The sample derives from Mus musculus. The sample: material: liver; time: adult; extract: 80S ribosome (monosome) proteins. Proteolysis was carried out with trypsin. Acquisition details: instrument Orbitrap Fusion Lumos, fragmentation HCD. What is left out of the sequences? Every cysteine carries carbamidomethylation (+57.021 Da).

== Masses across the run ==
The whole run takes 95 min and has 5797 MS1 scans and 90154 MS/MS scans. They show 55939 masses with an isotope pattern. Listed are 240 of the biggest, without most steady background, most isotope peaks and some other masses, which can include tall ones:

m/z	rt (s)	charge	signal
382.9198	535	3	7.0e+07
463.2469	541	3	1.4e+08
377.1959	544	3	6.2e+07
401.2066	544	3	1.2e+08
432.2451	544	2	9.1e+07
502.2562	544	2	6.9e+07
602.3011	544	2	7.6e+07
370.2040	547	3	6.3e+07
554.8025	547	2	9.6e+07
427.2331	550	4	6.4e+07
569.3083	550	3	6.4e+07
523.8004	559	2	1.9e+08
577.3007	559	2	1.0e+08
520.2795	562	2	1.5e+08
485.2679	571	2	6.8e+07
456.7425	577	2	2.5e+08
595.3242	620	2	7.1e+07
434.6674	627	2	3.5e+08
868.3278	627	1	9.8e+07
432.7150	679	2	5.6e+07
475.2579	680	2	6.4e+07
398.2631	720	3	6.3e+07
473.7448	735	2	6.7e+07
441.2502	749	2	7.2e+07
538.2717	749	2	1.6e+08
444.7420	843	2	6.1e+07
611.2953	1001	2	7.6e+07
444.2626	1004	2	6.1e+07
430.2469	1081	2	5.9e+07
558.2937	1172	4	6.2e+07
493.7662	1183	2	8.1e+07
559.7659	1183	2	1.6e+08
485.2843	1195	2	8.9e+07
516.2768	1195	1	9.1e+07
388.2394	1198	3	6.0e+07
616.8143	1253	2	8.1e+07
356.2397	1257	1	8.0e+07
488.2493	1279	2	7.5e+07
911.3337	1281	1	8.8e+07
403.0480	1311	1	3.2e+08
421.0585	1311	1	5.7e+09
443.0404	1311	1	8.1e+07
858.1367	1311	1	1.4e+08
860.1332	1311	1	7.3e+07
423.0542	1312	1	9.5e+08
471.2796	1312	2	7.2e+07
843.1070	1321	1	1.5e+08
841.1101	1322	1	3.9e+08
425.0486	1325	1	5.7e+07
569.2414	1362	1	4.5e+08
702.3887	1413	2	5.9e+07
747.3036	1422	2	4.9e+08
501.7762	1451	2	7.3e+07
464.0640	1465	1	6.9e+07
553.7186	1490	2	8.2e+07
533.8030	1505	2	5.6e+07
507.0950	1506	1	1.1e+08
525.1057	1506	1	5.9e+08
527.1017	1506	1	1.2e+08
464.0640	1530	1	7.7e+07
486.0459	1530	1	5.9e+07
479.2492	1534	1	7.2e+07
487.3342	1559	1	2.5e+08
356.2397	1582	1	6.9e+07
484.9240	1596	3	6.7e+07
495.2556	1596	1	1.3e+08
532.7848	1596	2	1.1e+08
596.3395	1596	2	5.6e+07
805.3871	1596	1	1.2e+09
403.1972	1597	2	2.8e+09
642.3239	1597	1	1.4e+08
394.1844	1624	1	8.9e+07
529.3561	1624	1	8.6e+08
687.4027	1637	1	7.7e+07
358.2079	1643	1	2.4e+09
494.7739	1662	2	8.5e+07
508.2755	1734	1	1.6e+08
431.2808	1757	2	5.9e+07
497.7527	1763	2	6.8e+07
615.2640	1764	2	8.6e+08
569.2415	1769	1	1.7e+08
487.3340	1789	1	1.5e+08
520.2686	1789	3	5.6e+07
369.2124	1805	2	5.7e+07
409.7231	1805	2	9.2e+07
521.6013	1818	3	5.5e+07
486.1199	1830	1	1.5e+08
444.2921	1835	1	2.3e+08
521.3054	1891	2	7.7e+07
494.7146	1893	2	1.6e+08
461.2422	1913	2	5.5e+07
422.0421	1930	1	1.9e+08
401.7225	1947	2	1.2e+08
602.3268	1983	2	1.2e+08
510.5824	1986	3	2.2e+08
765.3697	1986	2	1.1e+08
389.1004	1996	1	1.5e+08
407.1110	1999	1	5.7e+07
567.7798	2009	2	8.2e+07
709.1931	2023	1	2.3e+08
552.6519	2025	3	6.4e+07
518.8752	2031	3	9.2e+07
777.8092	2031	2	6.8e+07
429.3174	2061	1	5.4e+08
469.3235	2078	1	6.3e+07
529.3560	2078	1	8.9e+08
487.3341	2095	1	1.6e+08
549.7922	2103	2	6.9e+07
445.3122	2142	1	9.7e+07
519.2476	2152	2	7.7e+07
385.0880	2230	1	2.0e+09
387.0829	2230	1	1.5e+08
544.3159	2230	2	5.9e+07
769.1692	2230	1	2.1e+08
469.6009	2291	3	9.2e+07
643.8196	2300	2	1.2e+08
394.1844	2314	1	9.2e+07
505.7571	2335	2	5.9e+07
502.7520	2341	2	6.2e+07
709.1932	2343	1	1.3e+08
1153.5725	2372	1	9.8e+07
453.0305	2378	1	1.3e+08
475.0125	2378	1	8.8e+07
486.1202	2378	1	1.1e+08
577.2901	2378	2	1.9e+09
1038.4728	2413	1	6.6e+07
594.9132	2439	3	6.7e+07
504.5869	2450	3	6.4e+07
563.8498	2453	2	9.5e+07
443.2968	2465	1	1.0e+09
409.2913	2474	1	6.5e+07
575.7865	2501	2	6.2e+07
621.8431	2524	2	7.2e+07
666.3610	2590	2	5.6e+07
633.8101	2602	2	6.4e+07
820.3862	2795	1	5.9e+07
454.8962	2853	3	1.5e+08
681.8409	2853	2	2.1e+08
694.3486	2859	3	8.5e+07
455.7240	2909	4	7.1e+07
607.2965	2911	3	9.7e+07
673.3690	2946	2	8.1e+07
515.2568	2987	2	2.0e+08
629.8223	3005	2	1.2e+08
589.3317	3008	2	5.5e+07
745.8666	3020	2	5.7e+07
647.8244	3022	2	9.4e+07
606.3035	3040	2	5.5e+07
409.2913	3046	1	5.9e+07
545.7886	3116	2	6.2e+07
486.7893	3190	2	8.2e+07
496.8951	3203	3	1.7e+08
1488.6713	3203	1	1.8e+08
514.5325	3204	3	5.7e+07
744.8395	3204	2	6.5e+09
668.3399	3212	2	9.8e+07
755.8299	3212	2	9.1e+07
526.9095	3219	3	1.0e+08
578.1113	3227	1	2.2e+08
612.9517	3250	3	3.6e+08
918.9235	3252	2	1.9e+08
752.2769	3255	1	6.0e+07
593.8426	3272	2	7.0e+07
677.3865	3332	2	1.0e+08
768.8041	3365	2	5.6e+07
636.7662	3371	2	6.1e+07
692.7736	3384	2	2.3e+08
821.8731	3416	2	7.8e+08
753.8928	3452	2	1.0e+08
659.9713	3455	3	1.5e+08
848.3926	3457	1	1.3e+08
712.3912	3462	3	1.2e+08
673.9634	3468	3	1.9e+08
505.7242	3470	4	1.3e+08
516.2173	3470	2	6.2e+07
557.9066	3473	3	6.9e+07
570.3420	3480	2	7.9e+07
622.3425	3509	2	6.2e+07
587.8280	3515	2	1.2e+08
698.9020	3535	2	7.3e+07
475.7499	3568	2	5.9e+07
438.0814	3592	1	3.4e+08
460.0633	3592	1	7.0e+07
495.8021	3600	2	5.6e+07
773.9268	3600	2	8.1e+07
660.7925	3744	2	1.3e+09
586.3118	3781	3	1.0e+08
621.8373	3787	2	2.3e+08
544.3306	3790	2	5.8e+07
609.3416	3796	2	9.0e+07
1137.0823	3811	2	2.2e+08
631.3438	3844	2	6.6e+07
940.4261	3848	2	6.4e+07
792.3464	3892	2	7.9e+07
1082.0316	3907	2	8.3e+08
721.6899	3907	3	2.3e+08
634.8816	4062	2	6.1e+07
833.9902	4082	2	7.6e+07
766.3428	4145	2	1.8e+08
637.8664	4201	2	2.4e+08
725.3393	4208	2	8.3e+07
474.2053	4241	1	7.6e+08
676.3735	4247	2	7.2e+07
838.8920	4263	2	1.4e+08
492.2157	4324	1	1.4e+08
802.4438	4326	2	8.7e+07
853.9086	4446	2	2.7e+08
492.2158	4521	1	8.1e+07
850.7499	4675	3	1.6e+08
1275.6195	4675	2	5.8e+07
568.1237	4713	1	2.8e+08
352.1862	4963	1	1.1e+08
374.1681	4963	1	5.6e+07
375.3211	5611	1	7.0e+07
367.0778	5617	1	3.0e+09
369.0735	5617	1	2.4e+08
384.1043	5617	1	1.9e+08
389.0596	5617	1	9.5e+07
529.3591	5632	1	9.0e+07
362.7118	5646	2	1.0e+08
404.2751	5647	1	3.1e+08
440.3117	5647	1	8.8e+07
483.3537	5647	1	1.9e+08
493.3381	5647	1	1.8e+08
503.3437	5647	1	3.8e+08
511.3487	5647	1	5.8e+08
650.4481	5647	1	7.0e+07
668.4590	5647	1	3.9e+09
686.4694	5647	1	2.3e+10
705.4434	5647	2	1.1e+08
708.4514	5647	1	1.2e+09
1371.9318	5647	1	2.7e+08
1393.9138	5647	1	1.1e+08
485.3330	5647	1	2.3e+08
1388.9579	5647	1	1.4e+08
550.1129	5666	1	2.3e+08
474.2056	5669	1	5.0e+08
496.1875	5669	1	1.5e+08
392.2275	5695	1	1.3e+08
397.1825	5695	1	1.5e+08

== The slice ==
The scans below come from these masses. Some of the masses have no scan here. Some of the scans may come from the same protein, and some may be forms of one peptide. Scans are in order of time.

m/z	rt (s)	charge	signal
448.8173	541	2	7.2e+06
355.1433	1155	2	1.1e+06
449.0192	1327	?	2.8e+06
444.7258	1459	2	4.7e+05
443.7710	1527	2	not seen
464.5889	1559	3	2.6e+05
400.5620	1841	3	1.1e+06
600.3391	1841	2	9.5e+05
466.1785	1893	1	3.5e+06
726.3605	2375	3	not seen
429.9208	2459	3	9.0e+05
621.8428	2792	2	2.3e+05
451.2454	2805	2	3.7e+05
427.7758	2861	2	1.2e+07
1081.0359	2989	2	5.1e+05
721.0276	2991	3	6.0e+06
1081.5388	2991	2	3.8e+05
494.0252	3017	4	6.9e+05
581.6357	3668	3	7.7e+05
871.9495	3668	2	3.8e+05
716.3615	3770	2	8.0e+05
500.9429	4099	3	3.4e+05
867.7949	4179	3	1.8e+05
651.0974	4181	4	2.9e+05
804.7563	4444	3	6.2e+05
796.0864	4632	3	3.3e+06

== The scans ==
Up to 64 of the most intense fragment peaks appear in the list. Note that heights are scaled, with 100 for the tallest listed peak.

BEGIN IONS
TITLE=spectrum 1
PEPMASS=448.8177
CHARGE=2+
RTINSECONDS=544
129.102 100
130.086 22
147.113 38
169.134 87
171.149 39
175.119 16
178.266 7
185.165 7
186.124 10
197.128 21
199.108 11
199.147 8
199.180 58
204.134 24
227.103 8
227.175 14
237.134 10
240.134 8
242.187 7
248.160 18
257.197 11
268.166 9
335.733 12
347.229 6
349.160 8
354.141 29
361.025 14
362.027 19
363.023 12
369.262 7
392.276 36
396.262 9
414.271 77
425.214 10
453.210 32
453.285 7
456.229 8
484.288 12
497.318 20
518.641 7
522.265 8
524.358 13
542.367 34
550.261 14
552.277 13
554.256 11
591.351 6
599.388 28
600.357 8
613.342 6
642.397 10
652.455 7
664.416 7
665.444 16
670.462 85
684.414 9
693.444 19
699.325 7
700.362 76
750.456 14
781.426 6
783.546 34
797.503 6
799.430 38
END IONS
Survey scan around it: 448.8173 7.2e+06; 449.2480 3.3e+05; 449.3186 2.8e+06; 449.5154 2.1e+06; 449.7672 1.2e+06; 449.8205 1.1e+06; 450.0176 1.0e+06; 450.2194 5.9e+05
Proposed peptide: ILKKPGLK (near certain)
Labelled peaks: 129.102 is y1-H2O, 130.086 is y1-NH3, 147.113 is y1, 199.180 is a2, 227.175 is b2, 242.187 is b4++, 268.166 is internal PGL, 335.733 is y6++, 392.276 is y7++, 396.262 is y4-H2O, 414.271 is y4, 542.367 is y5, 670.462 is y6, 783.546 is y7

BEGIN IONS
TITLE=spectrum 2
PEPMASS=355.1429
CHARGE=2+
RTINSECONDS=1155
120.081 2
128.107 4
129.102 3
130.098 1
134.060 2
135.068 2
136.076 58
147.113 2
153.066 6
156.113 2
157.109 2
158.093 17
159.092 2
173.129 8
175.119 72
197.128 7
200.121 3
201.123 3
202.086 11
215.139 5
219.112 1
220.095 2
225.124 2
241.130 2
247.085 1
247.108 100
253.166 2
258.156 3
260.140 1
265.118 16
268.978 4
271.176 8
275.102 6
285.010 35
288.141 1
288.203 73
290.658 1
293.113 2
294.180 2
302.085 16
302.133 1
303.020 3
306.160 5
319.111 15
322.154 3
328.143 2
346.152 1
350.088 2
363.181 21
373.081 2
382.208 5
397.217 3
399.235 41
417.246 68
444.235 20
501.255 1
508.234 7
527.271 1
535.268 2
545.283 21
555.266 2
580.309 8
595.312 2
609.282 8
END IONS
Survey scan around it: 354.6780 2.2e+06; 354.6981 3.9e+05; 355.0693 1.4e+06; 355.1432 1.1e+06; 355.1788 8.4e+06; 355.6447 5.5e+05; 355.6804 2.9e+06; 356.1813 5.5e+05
Proposed peptide: unidentified

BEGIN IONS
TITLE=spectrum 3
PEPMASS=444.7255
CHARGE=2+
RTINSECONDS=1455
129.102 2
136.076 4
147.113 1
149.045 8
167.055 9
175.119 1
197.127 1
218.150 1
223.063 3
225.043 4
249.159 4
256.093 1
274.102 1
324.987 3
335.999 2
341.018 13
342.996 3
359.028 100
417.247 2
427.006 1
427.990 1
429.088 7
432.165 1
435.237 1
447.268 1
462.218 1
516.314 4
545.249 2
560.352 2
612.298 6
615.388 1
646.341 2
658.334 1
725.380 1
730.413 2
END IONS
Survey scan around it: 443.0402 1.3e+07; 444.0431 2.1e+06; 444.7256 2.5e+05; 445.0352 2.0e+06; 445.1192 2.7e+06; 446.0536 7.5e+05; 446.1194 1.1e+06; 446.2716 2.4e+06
Proposed peptide: YISGSSFK (very likely)
Labelled peaks: 129.102 is y1-H2O, 136.076 is Imm-Y, 147.113 is y1, 249.159 is a2, 612.298 is y6, 725.380 is y7
Probably co-isolated: GTDVVLER/2 at m/z 444.74, with 175.119 is y1, 274.102 is b3, 417.247 is y3, 516.314 is y4, 730.413 is y6

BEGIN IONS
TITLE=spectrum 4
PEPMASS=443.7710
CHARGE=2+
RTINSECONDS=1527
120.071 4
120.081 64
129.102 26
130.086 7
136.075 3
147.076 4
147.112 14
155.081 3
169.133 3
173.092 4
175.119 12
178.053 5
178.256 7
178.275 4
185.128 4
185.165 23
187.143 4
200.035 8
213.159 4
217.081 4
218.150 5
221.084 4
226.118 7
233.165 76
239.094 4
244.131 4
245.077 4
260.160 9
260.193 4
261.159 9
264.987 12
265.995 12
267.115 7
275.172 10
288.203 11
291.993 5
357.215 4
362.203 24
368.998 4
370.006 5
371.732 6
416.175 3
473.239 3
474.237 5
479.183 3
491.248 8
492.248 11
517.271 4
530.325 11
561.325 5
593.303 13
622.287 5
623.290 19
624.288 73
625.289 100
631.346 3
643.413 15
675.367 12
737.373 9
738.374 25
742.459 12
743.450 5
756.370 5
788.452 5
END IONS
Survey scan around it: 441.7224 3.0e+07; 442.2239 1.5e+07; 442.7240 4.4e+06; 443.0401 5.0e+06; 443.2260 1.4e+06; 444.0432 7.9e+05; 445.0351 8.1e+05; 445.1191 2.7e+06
Proposed peptide: KDLIELR (long shot) or KDIIELR (long shot)
Labelled peaks for the leading candidate: 175.119 is y1, 226.118 is b2-H2O, 244.131 is b2, 288.203 is y2, 357.215 is b3, 530.325 is y4, 643.413 is y5

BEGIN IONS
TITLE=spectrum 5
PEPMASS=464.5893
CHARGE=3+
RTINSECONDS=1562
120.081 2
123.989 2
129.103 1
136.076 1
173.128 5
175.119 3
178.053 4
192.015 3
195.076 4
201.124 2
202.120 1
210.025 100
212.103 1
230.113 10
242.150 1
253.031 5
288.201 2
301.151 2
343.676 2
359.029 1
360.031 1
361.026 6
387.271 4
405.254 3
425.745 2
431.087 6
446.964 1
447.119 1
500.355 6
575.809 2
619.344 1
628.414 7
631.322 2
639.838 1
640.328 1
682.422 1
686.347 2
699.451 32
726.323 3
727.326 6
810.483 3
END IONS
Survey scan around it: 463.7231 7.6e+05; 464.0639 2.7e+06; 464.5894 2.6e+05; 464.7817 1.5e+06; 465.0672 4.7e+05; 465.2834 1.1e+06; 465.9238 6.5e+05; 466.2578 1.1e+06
Proposed peptide: LQDWALRQPHK (toss-up)
Labelled peaks: 129.103 is y1-H2O, 242.150 is b2, 575.809 is y9++, 631.322 is y10-NH3++, 639.838 is y10++
Probably co-isolated: TQAQIVLR/2 at m/z 464.78, with 175.119 is y1, 230.113 is b2, 288.201 is y2, 301.151 is b3, 387.271 is y3, 500.355 is y4, 628.414 is y5, 699.451 is y6

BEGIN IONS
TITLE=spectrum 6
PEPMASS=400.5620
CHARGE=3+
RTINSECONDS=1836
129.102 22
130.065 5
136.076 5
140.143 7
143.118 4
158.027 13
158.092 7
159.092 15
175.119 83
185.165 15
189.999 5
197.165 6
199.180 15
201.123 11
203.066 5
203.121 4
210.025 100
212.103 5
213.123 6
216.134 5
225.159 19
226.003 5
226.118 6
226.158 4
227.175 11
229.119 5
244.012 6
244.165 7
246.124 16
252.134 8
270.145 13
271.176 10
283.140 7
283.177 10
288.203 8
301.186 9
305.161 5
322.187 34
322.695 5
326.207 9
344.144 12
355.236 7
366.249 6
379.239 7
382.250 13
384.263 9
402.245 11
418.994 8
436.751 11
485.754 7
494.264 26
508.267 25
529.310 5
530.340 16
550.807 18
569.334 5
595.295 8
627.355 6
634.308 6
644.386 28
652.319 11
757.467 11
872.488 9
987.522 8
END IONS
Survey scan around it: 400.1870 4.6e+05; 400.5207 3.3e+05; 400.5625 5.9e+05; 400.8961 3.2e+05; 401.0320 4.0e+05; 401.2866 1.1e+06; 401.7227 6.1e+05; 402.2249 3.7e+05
Proposed peptide: VLDDLNKNIR (near certain)
Labelled peaks: 158.092 is y1-NH3, 175.119 is y1, 185.165 is a2, 271.176 is y2-NH3, 288.203 is y2, 322.695 is y5++, 344.144 is internal LDD, 379.239 is y6++, 402.245 is y3, 436.751 is y7++, 485.754 is y8-NH3++, 494.264 is y8++, 530.340 is y4, 550.807 is y9++, 627.355 is y5-NH3, 644.386 is y5, 757.467 is y6, 872.488 is y7, 987.522 is y8

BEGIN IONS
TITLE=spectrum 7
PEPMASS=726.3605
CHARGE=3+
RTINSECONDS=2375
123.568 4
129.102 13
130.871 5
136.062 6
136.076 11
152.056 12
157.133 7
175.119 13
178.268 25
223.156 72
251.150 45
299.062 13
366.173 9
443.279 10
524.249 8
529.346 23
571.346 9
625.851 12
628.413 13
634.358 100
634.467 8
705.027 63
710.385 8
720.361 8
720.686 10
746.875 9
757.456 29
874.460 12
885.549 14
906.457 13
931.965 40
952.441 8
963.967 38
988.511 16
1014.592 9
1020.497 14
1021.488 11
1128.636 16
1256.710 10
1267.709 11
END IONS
Proposed peptide: HIDSASM[Oxidation]YQNEKEVGLAIR (near certain)
Labelled peaks: 136.076 is Imm-Y, 175.119 is y1, 223.156 is a2, 251.150 is b2, 366.173 is b3, 443.279 is y8++, 524.249 is b5, 529.346 is y5, 628.413 is y6, 705.027 is prec-CH4SO+++, 710.385 is y12++, 720.361 is prec-H2O+++, 720.686 is prec-NH3+++, 757.456 is y7, 885.549 is y8, 906.457 is y16++, 931.965 is y17-CH4SO++, 963.967 is y17++, 988.511 is y18-CH4SO++, 1014.592 is y9, 1020.497 is y18++, 1128.636 is y10, 1256.710 is y11

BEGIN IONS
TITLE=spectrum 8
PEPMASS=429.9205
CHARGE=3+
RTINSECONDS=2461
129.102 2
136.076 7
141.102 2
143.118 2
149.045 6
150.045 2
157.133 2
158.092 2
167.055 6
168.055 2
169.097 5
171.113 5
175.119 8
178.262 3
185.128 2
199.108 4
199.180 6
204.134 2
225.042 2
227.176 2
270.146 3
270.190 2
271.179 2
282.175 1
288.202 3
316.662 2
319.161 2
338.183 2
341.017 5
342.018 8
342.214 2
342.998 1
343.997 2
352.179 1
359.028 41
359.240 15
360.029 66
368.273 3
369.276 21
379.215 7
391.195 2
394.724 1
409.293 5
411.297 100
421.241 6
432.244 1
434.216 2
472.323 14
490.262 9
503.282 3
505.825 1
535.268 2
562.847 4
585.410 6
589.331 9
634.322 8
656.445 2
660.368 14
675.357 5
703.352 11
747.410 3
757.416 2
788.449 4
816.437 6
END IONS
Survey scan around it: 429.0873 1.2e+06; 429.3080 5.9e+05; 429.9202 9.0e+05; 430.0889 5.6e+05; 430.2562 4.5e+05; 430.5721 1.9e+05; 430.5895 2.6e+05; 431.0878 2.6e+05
Proposed peptide: YNRTPALIALR (near certain)
Labelled peaks: 136.076 is Imm-Y, 158.092 is y1-NH3, 175.119 is y1, 271.179 is y2-NH3, 288.202 is y2, 316.662 is b5++, 342.214 is y3-NH3, 352.179 is b6++, 359.240 is y3, 434.216 is b3, 472.323 is y4, 505.825 is y9++, 535.268 is b4, 562.847 is y10++, 585.410 is y5, 656.445 is y6, 675.357 is a6, 703.352 is b6, 816.437 is b7

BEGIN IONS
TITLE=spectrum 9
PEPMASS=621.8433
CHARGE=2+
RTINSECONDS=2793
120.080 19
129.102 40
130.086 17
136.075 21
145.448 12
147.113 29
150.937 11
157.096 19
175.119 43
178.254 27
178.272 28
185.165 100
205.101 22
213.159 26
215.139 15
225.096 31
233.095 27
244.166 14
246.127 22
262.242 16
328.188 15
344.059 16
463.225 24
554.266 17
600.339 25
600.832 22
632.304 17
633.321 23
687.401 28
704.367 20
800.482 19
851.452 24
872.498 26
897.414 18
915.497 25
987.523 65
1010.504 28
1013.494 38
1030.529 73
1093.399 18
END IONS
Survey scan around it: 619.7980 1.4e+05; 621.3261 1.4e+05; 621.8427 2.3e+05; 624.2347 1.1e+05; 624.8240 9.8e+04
Compared with scan 6, the neutral mass is about 43.01 Da heavier. Recurring here: scan 6's y1. Shifted by that mass: scan 6's y5 to 687.401, y6 to 800.482, y7 to 915.497, y8 to 1030.529.
Proposed peptide: VLDDLNK[Carbamyl]NIR (very likely)
Labelled peaks: 175.119 is y1, 185.165 is a2, 213.159 is b2, 328.188 is b3, 687.401 is y5, 800.482 is y6, 915.497 is y7, 1013.494 is y8-NH3, 1030.529 is y8

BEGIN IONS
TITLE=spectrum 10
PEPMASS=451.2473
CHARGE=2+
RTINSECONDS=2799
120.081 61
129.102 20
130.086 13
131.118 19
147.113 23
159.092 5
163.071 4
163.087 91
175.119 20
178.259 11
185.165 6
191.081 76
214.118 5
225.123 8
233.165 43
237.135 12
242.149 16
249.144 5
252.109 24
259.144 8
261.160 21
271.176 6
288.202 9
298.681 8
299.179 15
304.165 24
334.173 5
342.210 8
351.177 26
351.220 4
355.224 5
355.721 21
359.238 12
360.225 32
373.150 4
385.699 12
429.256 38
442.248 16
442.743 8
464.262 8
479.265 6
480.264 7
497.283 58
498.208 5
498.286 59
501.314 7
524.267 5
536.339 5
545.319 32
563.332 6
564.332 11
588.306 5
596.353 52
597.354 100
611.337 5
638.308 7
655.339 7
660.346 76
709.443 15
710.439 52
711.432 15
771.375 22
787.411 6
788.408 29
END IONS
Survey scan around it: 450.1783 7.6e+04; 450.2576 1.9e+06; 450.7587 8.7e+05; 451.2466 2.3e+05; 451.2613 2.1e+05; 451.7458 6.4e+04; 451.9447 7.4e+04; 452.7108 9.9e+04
Proposed peptide: LQDWALR (near certain)
Labelled peaks: 159.092 is Imm-W, 175.119 is y1, 225.123 is b2-NH3, 242.149 is b2, 271.176 is y2-NH3, 288.202 is y2, 342.210 is y3-NH3, 359.238 is y3, 373.150 is internal DWA, 385.699 is y6-H2O++, 545.319 is y4, 660.346 is y5, 771.375 is y6-NH3, 788.408 is y6

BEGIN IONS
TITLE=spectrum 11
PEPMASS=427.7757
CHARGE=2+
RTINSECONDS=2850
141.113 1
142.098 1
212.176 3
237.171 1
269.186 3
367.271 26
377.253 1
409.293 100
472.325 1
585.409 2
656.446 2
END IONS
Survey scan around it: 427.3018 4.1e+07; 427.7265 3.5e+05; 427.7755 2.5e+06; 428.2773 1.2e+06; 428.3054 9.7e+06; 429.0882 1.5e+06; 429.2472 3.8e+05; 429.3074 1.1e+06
Proposed peptide: TPALIALR (toss-up) or TPALIAIR (toss-up)
Labelled peaks for the leading candidate: 377.253 is y7++, 472.325 is y4, 585.409 is y5, 656.446 is y6

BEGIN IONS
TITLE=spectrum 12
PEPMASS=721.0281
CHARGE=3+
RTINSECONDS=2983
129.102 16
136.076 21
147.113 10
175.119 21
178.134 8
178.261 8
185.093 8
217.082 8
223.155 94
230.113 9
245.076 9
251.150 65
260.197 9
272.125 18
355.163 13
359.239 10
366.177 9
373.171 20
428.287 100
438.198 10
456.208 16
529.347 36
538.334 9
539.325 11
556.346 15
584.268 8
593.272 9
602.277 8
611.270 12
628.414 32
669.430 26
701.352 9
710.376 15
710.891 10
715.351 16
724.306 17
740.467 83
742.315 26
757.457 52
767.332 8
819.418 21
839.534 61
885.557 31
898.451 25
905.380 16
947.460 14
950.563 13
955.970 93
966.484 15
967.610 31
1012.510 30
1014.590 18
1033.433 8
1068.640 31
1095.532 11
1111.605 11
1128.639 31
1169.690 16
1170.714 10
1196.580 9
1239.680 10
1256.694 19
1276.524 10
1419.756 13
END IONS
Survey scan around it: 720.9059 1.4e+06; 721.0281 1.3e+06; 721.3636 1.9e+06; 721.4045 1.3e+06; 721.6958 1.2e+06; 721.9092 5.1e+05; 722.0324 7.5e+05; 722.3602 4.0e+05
Compared with scan 7, the neutral mass is about 16.00 Da lighter. Shared peaks include scan 7's y5, y6, y7, y8, y9, y10, y11 and y12++. Shifted by that mass, divided by the ion's charge: that scan's y16++ to 898.451, y17++ to 955.970, y18++ to 1012.510.
Proposed peptide: HIDSASMYQNEKEVGLAIR (near certain)
Labelled peaks: 136.076 is Imm-Y, 175.119 is y1, 223.155 is a2, 251.150 is b2, 359.239 is y3, 366.177 is b3, 529.347 is y5, 593.272 is b6-H2O, 611.270 is b6, 628.414 is y6, 710.376 is y12++, 715.351 is prec-NH3+++, 724.306 is b7-H2O, 742.315 is b7, 757.457 is y7, 767.332 is b13++, 819.418 is y14++, 885.557 is y8, 898.451 is y16++, 905.380 is b8, 947.460 is y17-NH3++, 955.970 is y17++, 1012.510 is y18++, 1014.590 is y9, 1033.433 is b9, 1111.605 is y10-NH3, 1128.639 is y10, 1239.680 is y11-NH3, 1256.694 is y11, 1276.524 is b11, 1419.756 is y12
Probably co-isolated: GDVTTQVALQPALK/2 at m/z 720.90, with 147.113 is y1, 260.197 is y2, 272.125 is b3, 373.171 is b4, 428.287 is y4, 556.346 is y5, 602.277 is b6, 669.430 is y6, 740.467 is y7, 839.534 is y8, 1068.640 is y10, 1169.690 is y11

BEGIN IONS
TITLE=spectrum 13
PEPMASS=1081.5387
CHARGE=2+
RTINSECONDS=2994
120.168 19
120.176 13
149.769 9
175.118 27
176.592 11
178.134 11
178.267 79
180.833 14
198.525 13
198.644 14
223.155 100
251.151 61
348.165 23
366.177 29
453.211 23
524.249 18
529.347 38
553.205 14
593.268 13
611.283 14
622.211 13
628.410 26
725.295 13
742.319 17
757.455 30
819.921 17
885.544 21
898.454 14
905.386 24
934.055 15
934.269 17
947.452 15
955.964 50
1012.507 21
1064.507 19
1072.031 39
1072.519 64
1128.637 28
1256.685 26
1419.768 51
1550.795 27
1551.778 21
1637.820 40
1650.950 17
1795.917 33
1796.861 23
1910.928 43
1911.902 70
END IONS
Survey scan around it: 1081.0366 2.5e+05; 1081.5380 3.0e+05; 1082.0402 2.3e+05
Proposed peptide: HIDSASMYQNEKEVGLAIR via the M+1 peak (near certain)
Labelled peaks: 175.118 is y1, 223.155 is a2, 251.151 is b2, 348.165 is b3-H2O, 366.177 is b3, 453.211 is b4, 524.249 is b5, 529.347 is y5, 593.268 is b6-H2O, 611.283 is b6, 628.410 is y6, 742.319 is b7, 757.455 is y7, 885.544 is y8, 898.454 is y16++, 905.386 is b8, 947.452 is y17-NH3++, 955.964 is y17++, 1012.507 is y18++, 1072.031 is prec-H2O++, 1072.519 is prec-NH3++, 1128.637 is y10, 1256.685 is y11, 1419.768 is y12, 1550.795 is y13, 1637.820 is y14, 1795.917 is y16, 1910.928 is y17

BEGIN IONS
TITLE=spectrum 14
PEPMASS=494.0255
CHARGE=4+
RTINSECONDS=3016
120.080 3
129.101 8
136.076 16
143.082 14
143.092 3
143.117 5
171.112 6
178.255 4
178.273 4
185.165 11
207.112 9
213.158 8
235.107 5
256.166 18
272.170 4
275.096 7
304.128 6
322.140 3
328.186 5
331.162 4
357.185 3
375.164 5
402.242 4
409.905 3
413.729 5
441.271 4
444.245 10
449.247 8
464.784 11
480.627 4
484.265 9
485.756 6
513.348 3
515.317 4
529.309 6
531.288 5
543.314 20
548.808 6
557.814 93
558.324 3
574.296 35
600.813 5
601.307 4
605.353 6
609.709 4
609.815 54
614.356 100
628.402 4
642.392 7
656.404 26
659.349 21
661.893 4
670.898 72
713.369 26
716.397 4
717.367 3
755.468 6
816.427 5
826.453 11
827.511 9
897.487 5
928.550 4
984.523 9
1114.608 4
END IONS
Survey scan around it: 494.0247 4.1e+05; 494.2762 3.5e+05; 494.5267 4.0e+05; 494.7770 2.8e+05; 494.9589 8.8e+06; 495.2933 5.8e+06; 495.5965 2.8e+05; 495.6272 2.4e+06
Proposed peptide: SKDIVLVAYSALGSHREK (near certain)
Labelled peaks: 129.101 is y1-H2O, 136.076 is Imm-Y, 304.128 is internal AYS-H2O, 322.140 is internal AYS, 328.186 is internal DIV, 331.162 is b3, 357.185 is y6++, 413.729 is y7++, 441.271 is internal DIVL, 444.245 is b4, 449.247 is y8++, 515.317 is a5, 543.314 is b5, 574.296 is y10++, 600.813 is y11-H2O++, 601.307 is y11-NH3++, 609.815 is y11++, 628.402 is a6, 656.404 is b6, 659.349 is y12++, 713.369 is y6, 755.468 is b7, 826.453 is y7, 897.487 is y8, 984.523 is y9

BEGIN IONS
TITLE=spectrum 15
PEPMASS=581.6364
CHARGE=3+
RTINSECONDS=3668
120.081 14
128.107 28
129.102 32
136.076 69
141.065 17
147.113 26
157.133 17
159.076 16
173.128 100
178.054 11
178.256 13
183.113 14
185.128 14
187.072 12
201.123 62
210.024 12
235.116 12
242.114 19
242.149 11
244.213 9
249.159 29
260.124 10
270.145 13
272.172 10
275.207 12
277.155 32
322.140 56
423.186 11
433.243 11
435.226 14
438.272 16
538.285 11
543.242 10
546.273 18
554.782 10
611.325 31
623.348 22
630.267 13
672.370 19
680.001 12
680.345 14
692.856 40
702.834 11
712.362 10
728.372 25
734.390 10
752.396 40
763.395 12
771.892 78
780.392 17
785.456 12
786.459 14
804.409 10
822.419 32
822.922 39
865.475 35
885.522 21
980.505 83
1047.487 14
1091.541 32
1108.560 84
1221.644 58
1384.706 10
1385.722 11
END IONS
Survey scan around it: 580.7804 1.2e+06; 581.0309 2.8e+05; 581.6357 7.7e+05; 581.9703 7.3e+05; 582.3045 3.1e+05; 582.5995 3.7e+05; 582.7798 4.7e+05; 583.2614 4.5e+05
Proposed peptide: VTSAYLQDIENAYKK (near certain)
Labelled peaks: 129.102 is y1-H2O, 136.076 is Imm-Y, 141.065 is internal SA-H2O, 147.113 is y1, 159.076 is internal SA, 173.128 is a2, 183.113 is b2-H2O, 201.123 is b2, 242.114 is internal TSA-H2O, 242.149 is internal LQ, 249.159 is internal YL-CO, 260.124 is internal TSA, 270.145 is b3-H2O, 275.207 is y2, 277.155 is internal YL, 322.140 is internal SAY, 423.186 is internal TSAY, 433.243 is y7++, 438.272 is y3, 546.273 is y9-NH3++, 554.782 is y9++, 611.325 is y10++, 623.348 is y5, 692.856 is y11++, 728.372 is y12++, 752.396 is y6, 763.395 is b7, 771.892 is y13++, 822.419 is y14++, 822.922 is y14++ isotope, 865.475 is y7, 980.505 is y8, 1091.541 is y9-NH3, 1108.560 is y9, 1221.644 is y10, 1384.706 is y11

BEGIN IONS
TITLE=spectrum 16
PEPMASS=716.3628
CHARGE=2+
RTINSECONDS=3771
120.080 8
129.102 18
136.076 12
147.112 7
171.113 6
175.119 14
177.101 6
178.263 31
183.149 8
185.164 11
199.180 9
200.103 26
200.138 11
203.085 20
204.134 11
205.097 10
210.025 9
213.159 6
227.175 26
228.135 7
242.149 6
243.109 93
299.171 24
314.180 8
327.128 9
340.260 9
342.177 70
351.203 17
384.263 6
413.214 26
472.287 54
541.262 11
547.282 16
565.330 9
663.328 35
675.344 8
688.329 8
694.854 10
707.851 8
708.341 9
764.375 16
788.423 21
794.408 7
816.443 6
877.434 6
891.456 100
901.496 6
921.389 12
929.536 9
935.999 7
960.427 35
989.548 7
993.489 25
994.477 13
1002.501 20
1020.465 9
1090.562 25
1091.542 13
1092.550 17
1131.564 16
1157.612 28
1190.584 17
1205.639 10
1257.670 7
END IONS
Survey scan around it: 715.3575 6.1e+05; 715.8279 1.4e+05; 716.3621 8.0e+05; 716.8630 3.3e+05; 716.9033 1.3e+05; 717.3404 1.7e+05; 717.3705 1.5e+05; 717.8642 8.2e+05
Proposed peptide: [Carbamyl]-AQVAQPGGDTIFGK (very likely)
Labelled peaks: 120.080 is Imm-F, 129.102 is y1-H2O, 147.112 is y1, 171.113 is internal VA, 177.101 is internal FG-CO, 200.103 is internal AQ, 200.138 is internal QV-CO, 204.134 is y2, 205.097 is internal FG, 228.135 is internal QV, 243.109 is b2, 299.171 is internal QVA, 314.180 is a3, 327.128 is internal PGGD, 342.177 is b3, 351.203 is y3, 413.214 is b4, 541.262 is internal PGGDTI, 565.330 is y5, 663.328 is y6-NH3, 707.851 is prec-NH3++, 794.408 is y8, 891.456 is y9, 1090.562 is y11

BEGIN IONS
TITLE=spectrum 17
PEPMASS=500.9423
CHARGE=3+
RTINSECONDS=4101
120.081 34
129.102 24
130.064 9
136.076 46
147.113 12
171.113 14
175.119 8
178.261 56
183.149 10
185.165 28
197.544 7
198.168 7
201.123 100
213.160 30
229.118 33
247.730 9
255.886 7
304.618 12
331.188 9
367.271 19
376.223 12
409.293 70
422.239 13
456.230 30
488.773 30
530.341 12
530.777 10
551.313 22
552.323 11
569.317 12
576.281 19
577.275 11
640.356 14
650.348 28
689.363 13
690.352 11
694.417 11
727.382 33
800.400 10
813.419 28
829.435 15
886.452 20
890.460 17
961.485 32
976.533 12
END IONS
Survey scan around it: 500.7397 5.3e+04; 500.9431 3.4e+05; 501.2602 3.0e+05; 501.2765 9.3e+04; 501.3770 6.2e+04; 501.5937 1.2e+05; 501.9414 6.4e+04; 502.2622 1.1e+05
Proposed peptide: DIVLVAYSALGSHR (near certain)
Labelled peaks: 136.076 is Imm-Y, 175.119 is y1, 201.123 is a2, 229.118 is b2, 456.230 is y4, 530.777 is y10++, 551.313 is y5-H2O, 569.317 is y5, 640.356 is y6, 727.382 is y7, 890.460 is y8, 961.485 is y9

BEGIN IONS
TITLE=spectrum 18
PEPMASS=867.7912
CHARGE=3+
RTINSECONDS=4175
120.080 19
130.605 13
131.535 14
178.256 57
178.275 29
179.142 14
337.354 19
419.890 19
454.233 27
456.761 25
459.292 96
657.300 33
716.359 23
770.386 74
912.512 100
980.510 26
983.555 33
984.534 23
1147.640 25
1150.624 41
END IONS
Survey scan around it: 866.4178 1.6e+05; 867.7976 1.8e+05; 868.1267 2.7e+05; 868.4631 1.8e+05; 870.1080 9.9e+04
Proposed peptide: LSDGHFIPILGFGTYAPQEVPKSK (very likely)
Labelled peaks: 120.080 is Imm-F, 456.761 is y8++, 459.292 is y4, 657.300 is b6, 770.386 is b7, 912.512 is y8, 980.510 is b9, 983.555 is y9, 1150.624 is b11

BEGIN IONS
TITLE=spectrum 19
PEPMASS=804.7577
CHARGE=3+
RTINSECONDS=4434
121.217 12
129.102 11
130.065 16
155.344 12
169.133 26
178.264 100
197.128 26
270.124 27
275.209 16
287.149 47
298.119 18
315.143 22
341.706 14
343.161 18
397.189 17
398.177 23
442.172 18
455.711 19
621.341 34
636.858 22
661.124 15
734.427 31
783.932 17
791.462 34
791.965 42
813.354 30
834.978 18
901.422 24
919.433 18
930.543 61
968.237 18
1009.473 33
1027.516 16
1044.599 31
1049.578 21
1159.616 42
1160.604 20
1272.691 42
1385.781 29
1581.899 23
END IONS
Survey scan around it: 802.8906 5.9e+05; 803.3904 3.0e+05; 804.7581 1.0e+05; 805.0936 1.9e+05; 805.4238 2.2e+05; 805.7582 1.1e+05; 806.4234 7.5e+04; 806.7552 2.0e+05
Proposed peptide: QWVDQSSPVLLDNPVLGSMAKK (near certain)
Labelled peaks: 129.102 is y1-H2O, 169.133 is internal PV-CO, 197.128 is internal PV, 275.209 is y2, 287.149 is a2, 298.119 is b2-NH3, 315.143 is b2, 343.161 is internal VDQ, 397.189 is b3-NH3, 621.341 is y6, 636.858 is y12++, 734.427 is y7, 791.462 is y15++, 791.965 is y15++ isotope, 813.354 is b7-H2O, 834.978 is y16++, 930.543 is y9, 1009.473 is b9-H2O, 1044.599 is y10, 1049.578 is y20++, 1159.616 is y11, 1272.691 is y12, 1385.781 is y13, 1581.899 is y15

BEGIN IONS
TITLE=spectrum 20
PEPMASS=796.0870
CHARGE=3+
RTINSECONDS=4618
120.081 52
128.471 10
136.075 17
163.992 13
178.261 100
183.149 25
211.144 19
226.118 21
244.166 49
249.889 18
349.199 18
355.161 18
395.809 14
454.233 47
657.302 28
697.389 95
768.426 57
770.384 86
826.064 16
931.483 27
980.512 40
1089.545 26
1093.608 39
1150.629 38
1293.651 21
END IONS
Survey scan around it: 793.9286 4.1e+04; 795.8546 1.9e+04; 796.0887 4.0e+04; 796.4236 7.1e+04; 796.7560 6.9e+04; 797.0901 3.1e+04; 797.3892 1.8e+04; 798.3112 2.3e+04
Against scan 18, this peptide measures about 215.11 Da lighter. Recurring here: scan 18's b6, b7 and b11. Moved by the same mass, divided by the ion's charge: that scan's y8 to 697.389 (y6 here), y8++ to 349.199 (y6++ here), y9 to 768.426 (y7 here).
Proposed peptide: LSDGHFIPILGFGTYAPQEVPK (very likely)
Labelled peaks: 120.081 is Imm-F, 136.075 is Imm-Y, 183.149 is internal IP-CO, 211.144 is internal IP, 226.118 is internal PQ, 244.166 is y2, 349.199 is y6++, 355.161 is b4-H2O, 454.233 is internal PQEV, 657.302 is b6, 697.389 is y6, 768.426 is y7, 770.384 is b7, 931.483 is y8, 1093.608 is b10, 1150.629 is b11, 1293.651 is y12

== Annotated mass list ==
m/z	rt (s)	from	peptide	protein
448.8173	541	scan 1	ILKKPGLK	Akr1c6
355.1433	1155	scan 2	not assigned	-
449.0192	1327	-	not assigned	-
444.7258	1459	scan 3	YISGSSFK	Akr1c6
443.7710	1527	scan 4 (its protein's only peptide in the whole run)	KDLIELR (only a guess)	Kdm5a (or a close relative), if the peptide is right (rests on one peptide)
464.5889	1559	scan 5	LQDWALRQPHK (uncertain)	Gamt, if the peptide is right
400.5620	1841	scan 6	VLDDLNKNIR	Akr1c6
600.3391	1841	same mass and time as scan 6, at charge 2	VLDDLNKNIR	Akr1c6
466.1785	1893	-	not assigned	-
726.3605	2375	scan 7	HIDSASM[Oxidation]YQNEKEVGLAIR	Akr1c6
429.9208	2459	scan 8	YNRTPALIALR	Akr1c6 (or a close relative)
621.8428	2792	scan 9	VLDDLNK[Carbamyl]NIR	Akr1c6
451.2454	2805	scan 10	LQDWALR	Gamt
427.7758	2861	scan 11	TPALIALR (I or L uncertain)	Akr1c6 (or a close relative)
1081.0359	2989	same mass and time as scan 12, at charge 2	HIDSASMYQNEKEVGLAIR	Akr1c6
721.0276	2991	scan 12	HIDSASMYQNEKEVGLAIR	Akr1c6
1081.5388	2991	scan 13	HIDSASMYQNEKEVGLAIR via the M+1 peak	Akr1c6
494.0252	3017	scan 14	SKDIVLVAYSALGSHREK	Akr1c6
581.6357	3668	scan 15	VTSAYLQDIENAYKK	Ndufa10
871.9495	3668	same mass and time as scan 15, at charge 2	VTSAYLQDIENAYKK	Ndufa10
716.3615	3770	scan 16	[Carbamyl]-AQVAQPGGDTIFGK	Hint1
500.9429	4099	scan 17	DIVLVAYSALGSHR	Akr1c6
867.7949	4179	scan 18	LSDGHFIPILGFGTYAPQEVPKSK	Akr1c6
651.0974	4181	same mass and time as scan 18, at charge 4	LSDGHFIPILGFGTYAPQEVPKSK	Akr1c6
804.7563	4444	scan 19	QWVDQSSPVLLDNPVLGSMAKK	Akr1c6
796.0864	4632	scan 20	LSDGHFIPILGFGTYAPQEVPK	Akr1c6

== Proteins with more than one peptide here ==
- Scans 1, 3, 6, 7, 8, 9, 11, 12, 13, 14, 17, 18, 19 and 20: 11 peptides of Estradiol 17 beta-dehydrogenase 5 (Akr1c6, P70694). These scans cover residues 10-33, 48-66, 176-183, 208-258 and 295-312 of its 323 residues. 2 of the peptides could also come from a close relative.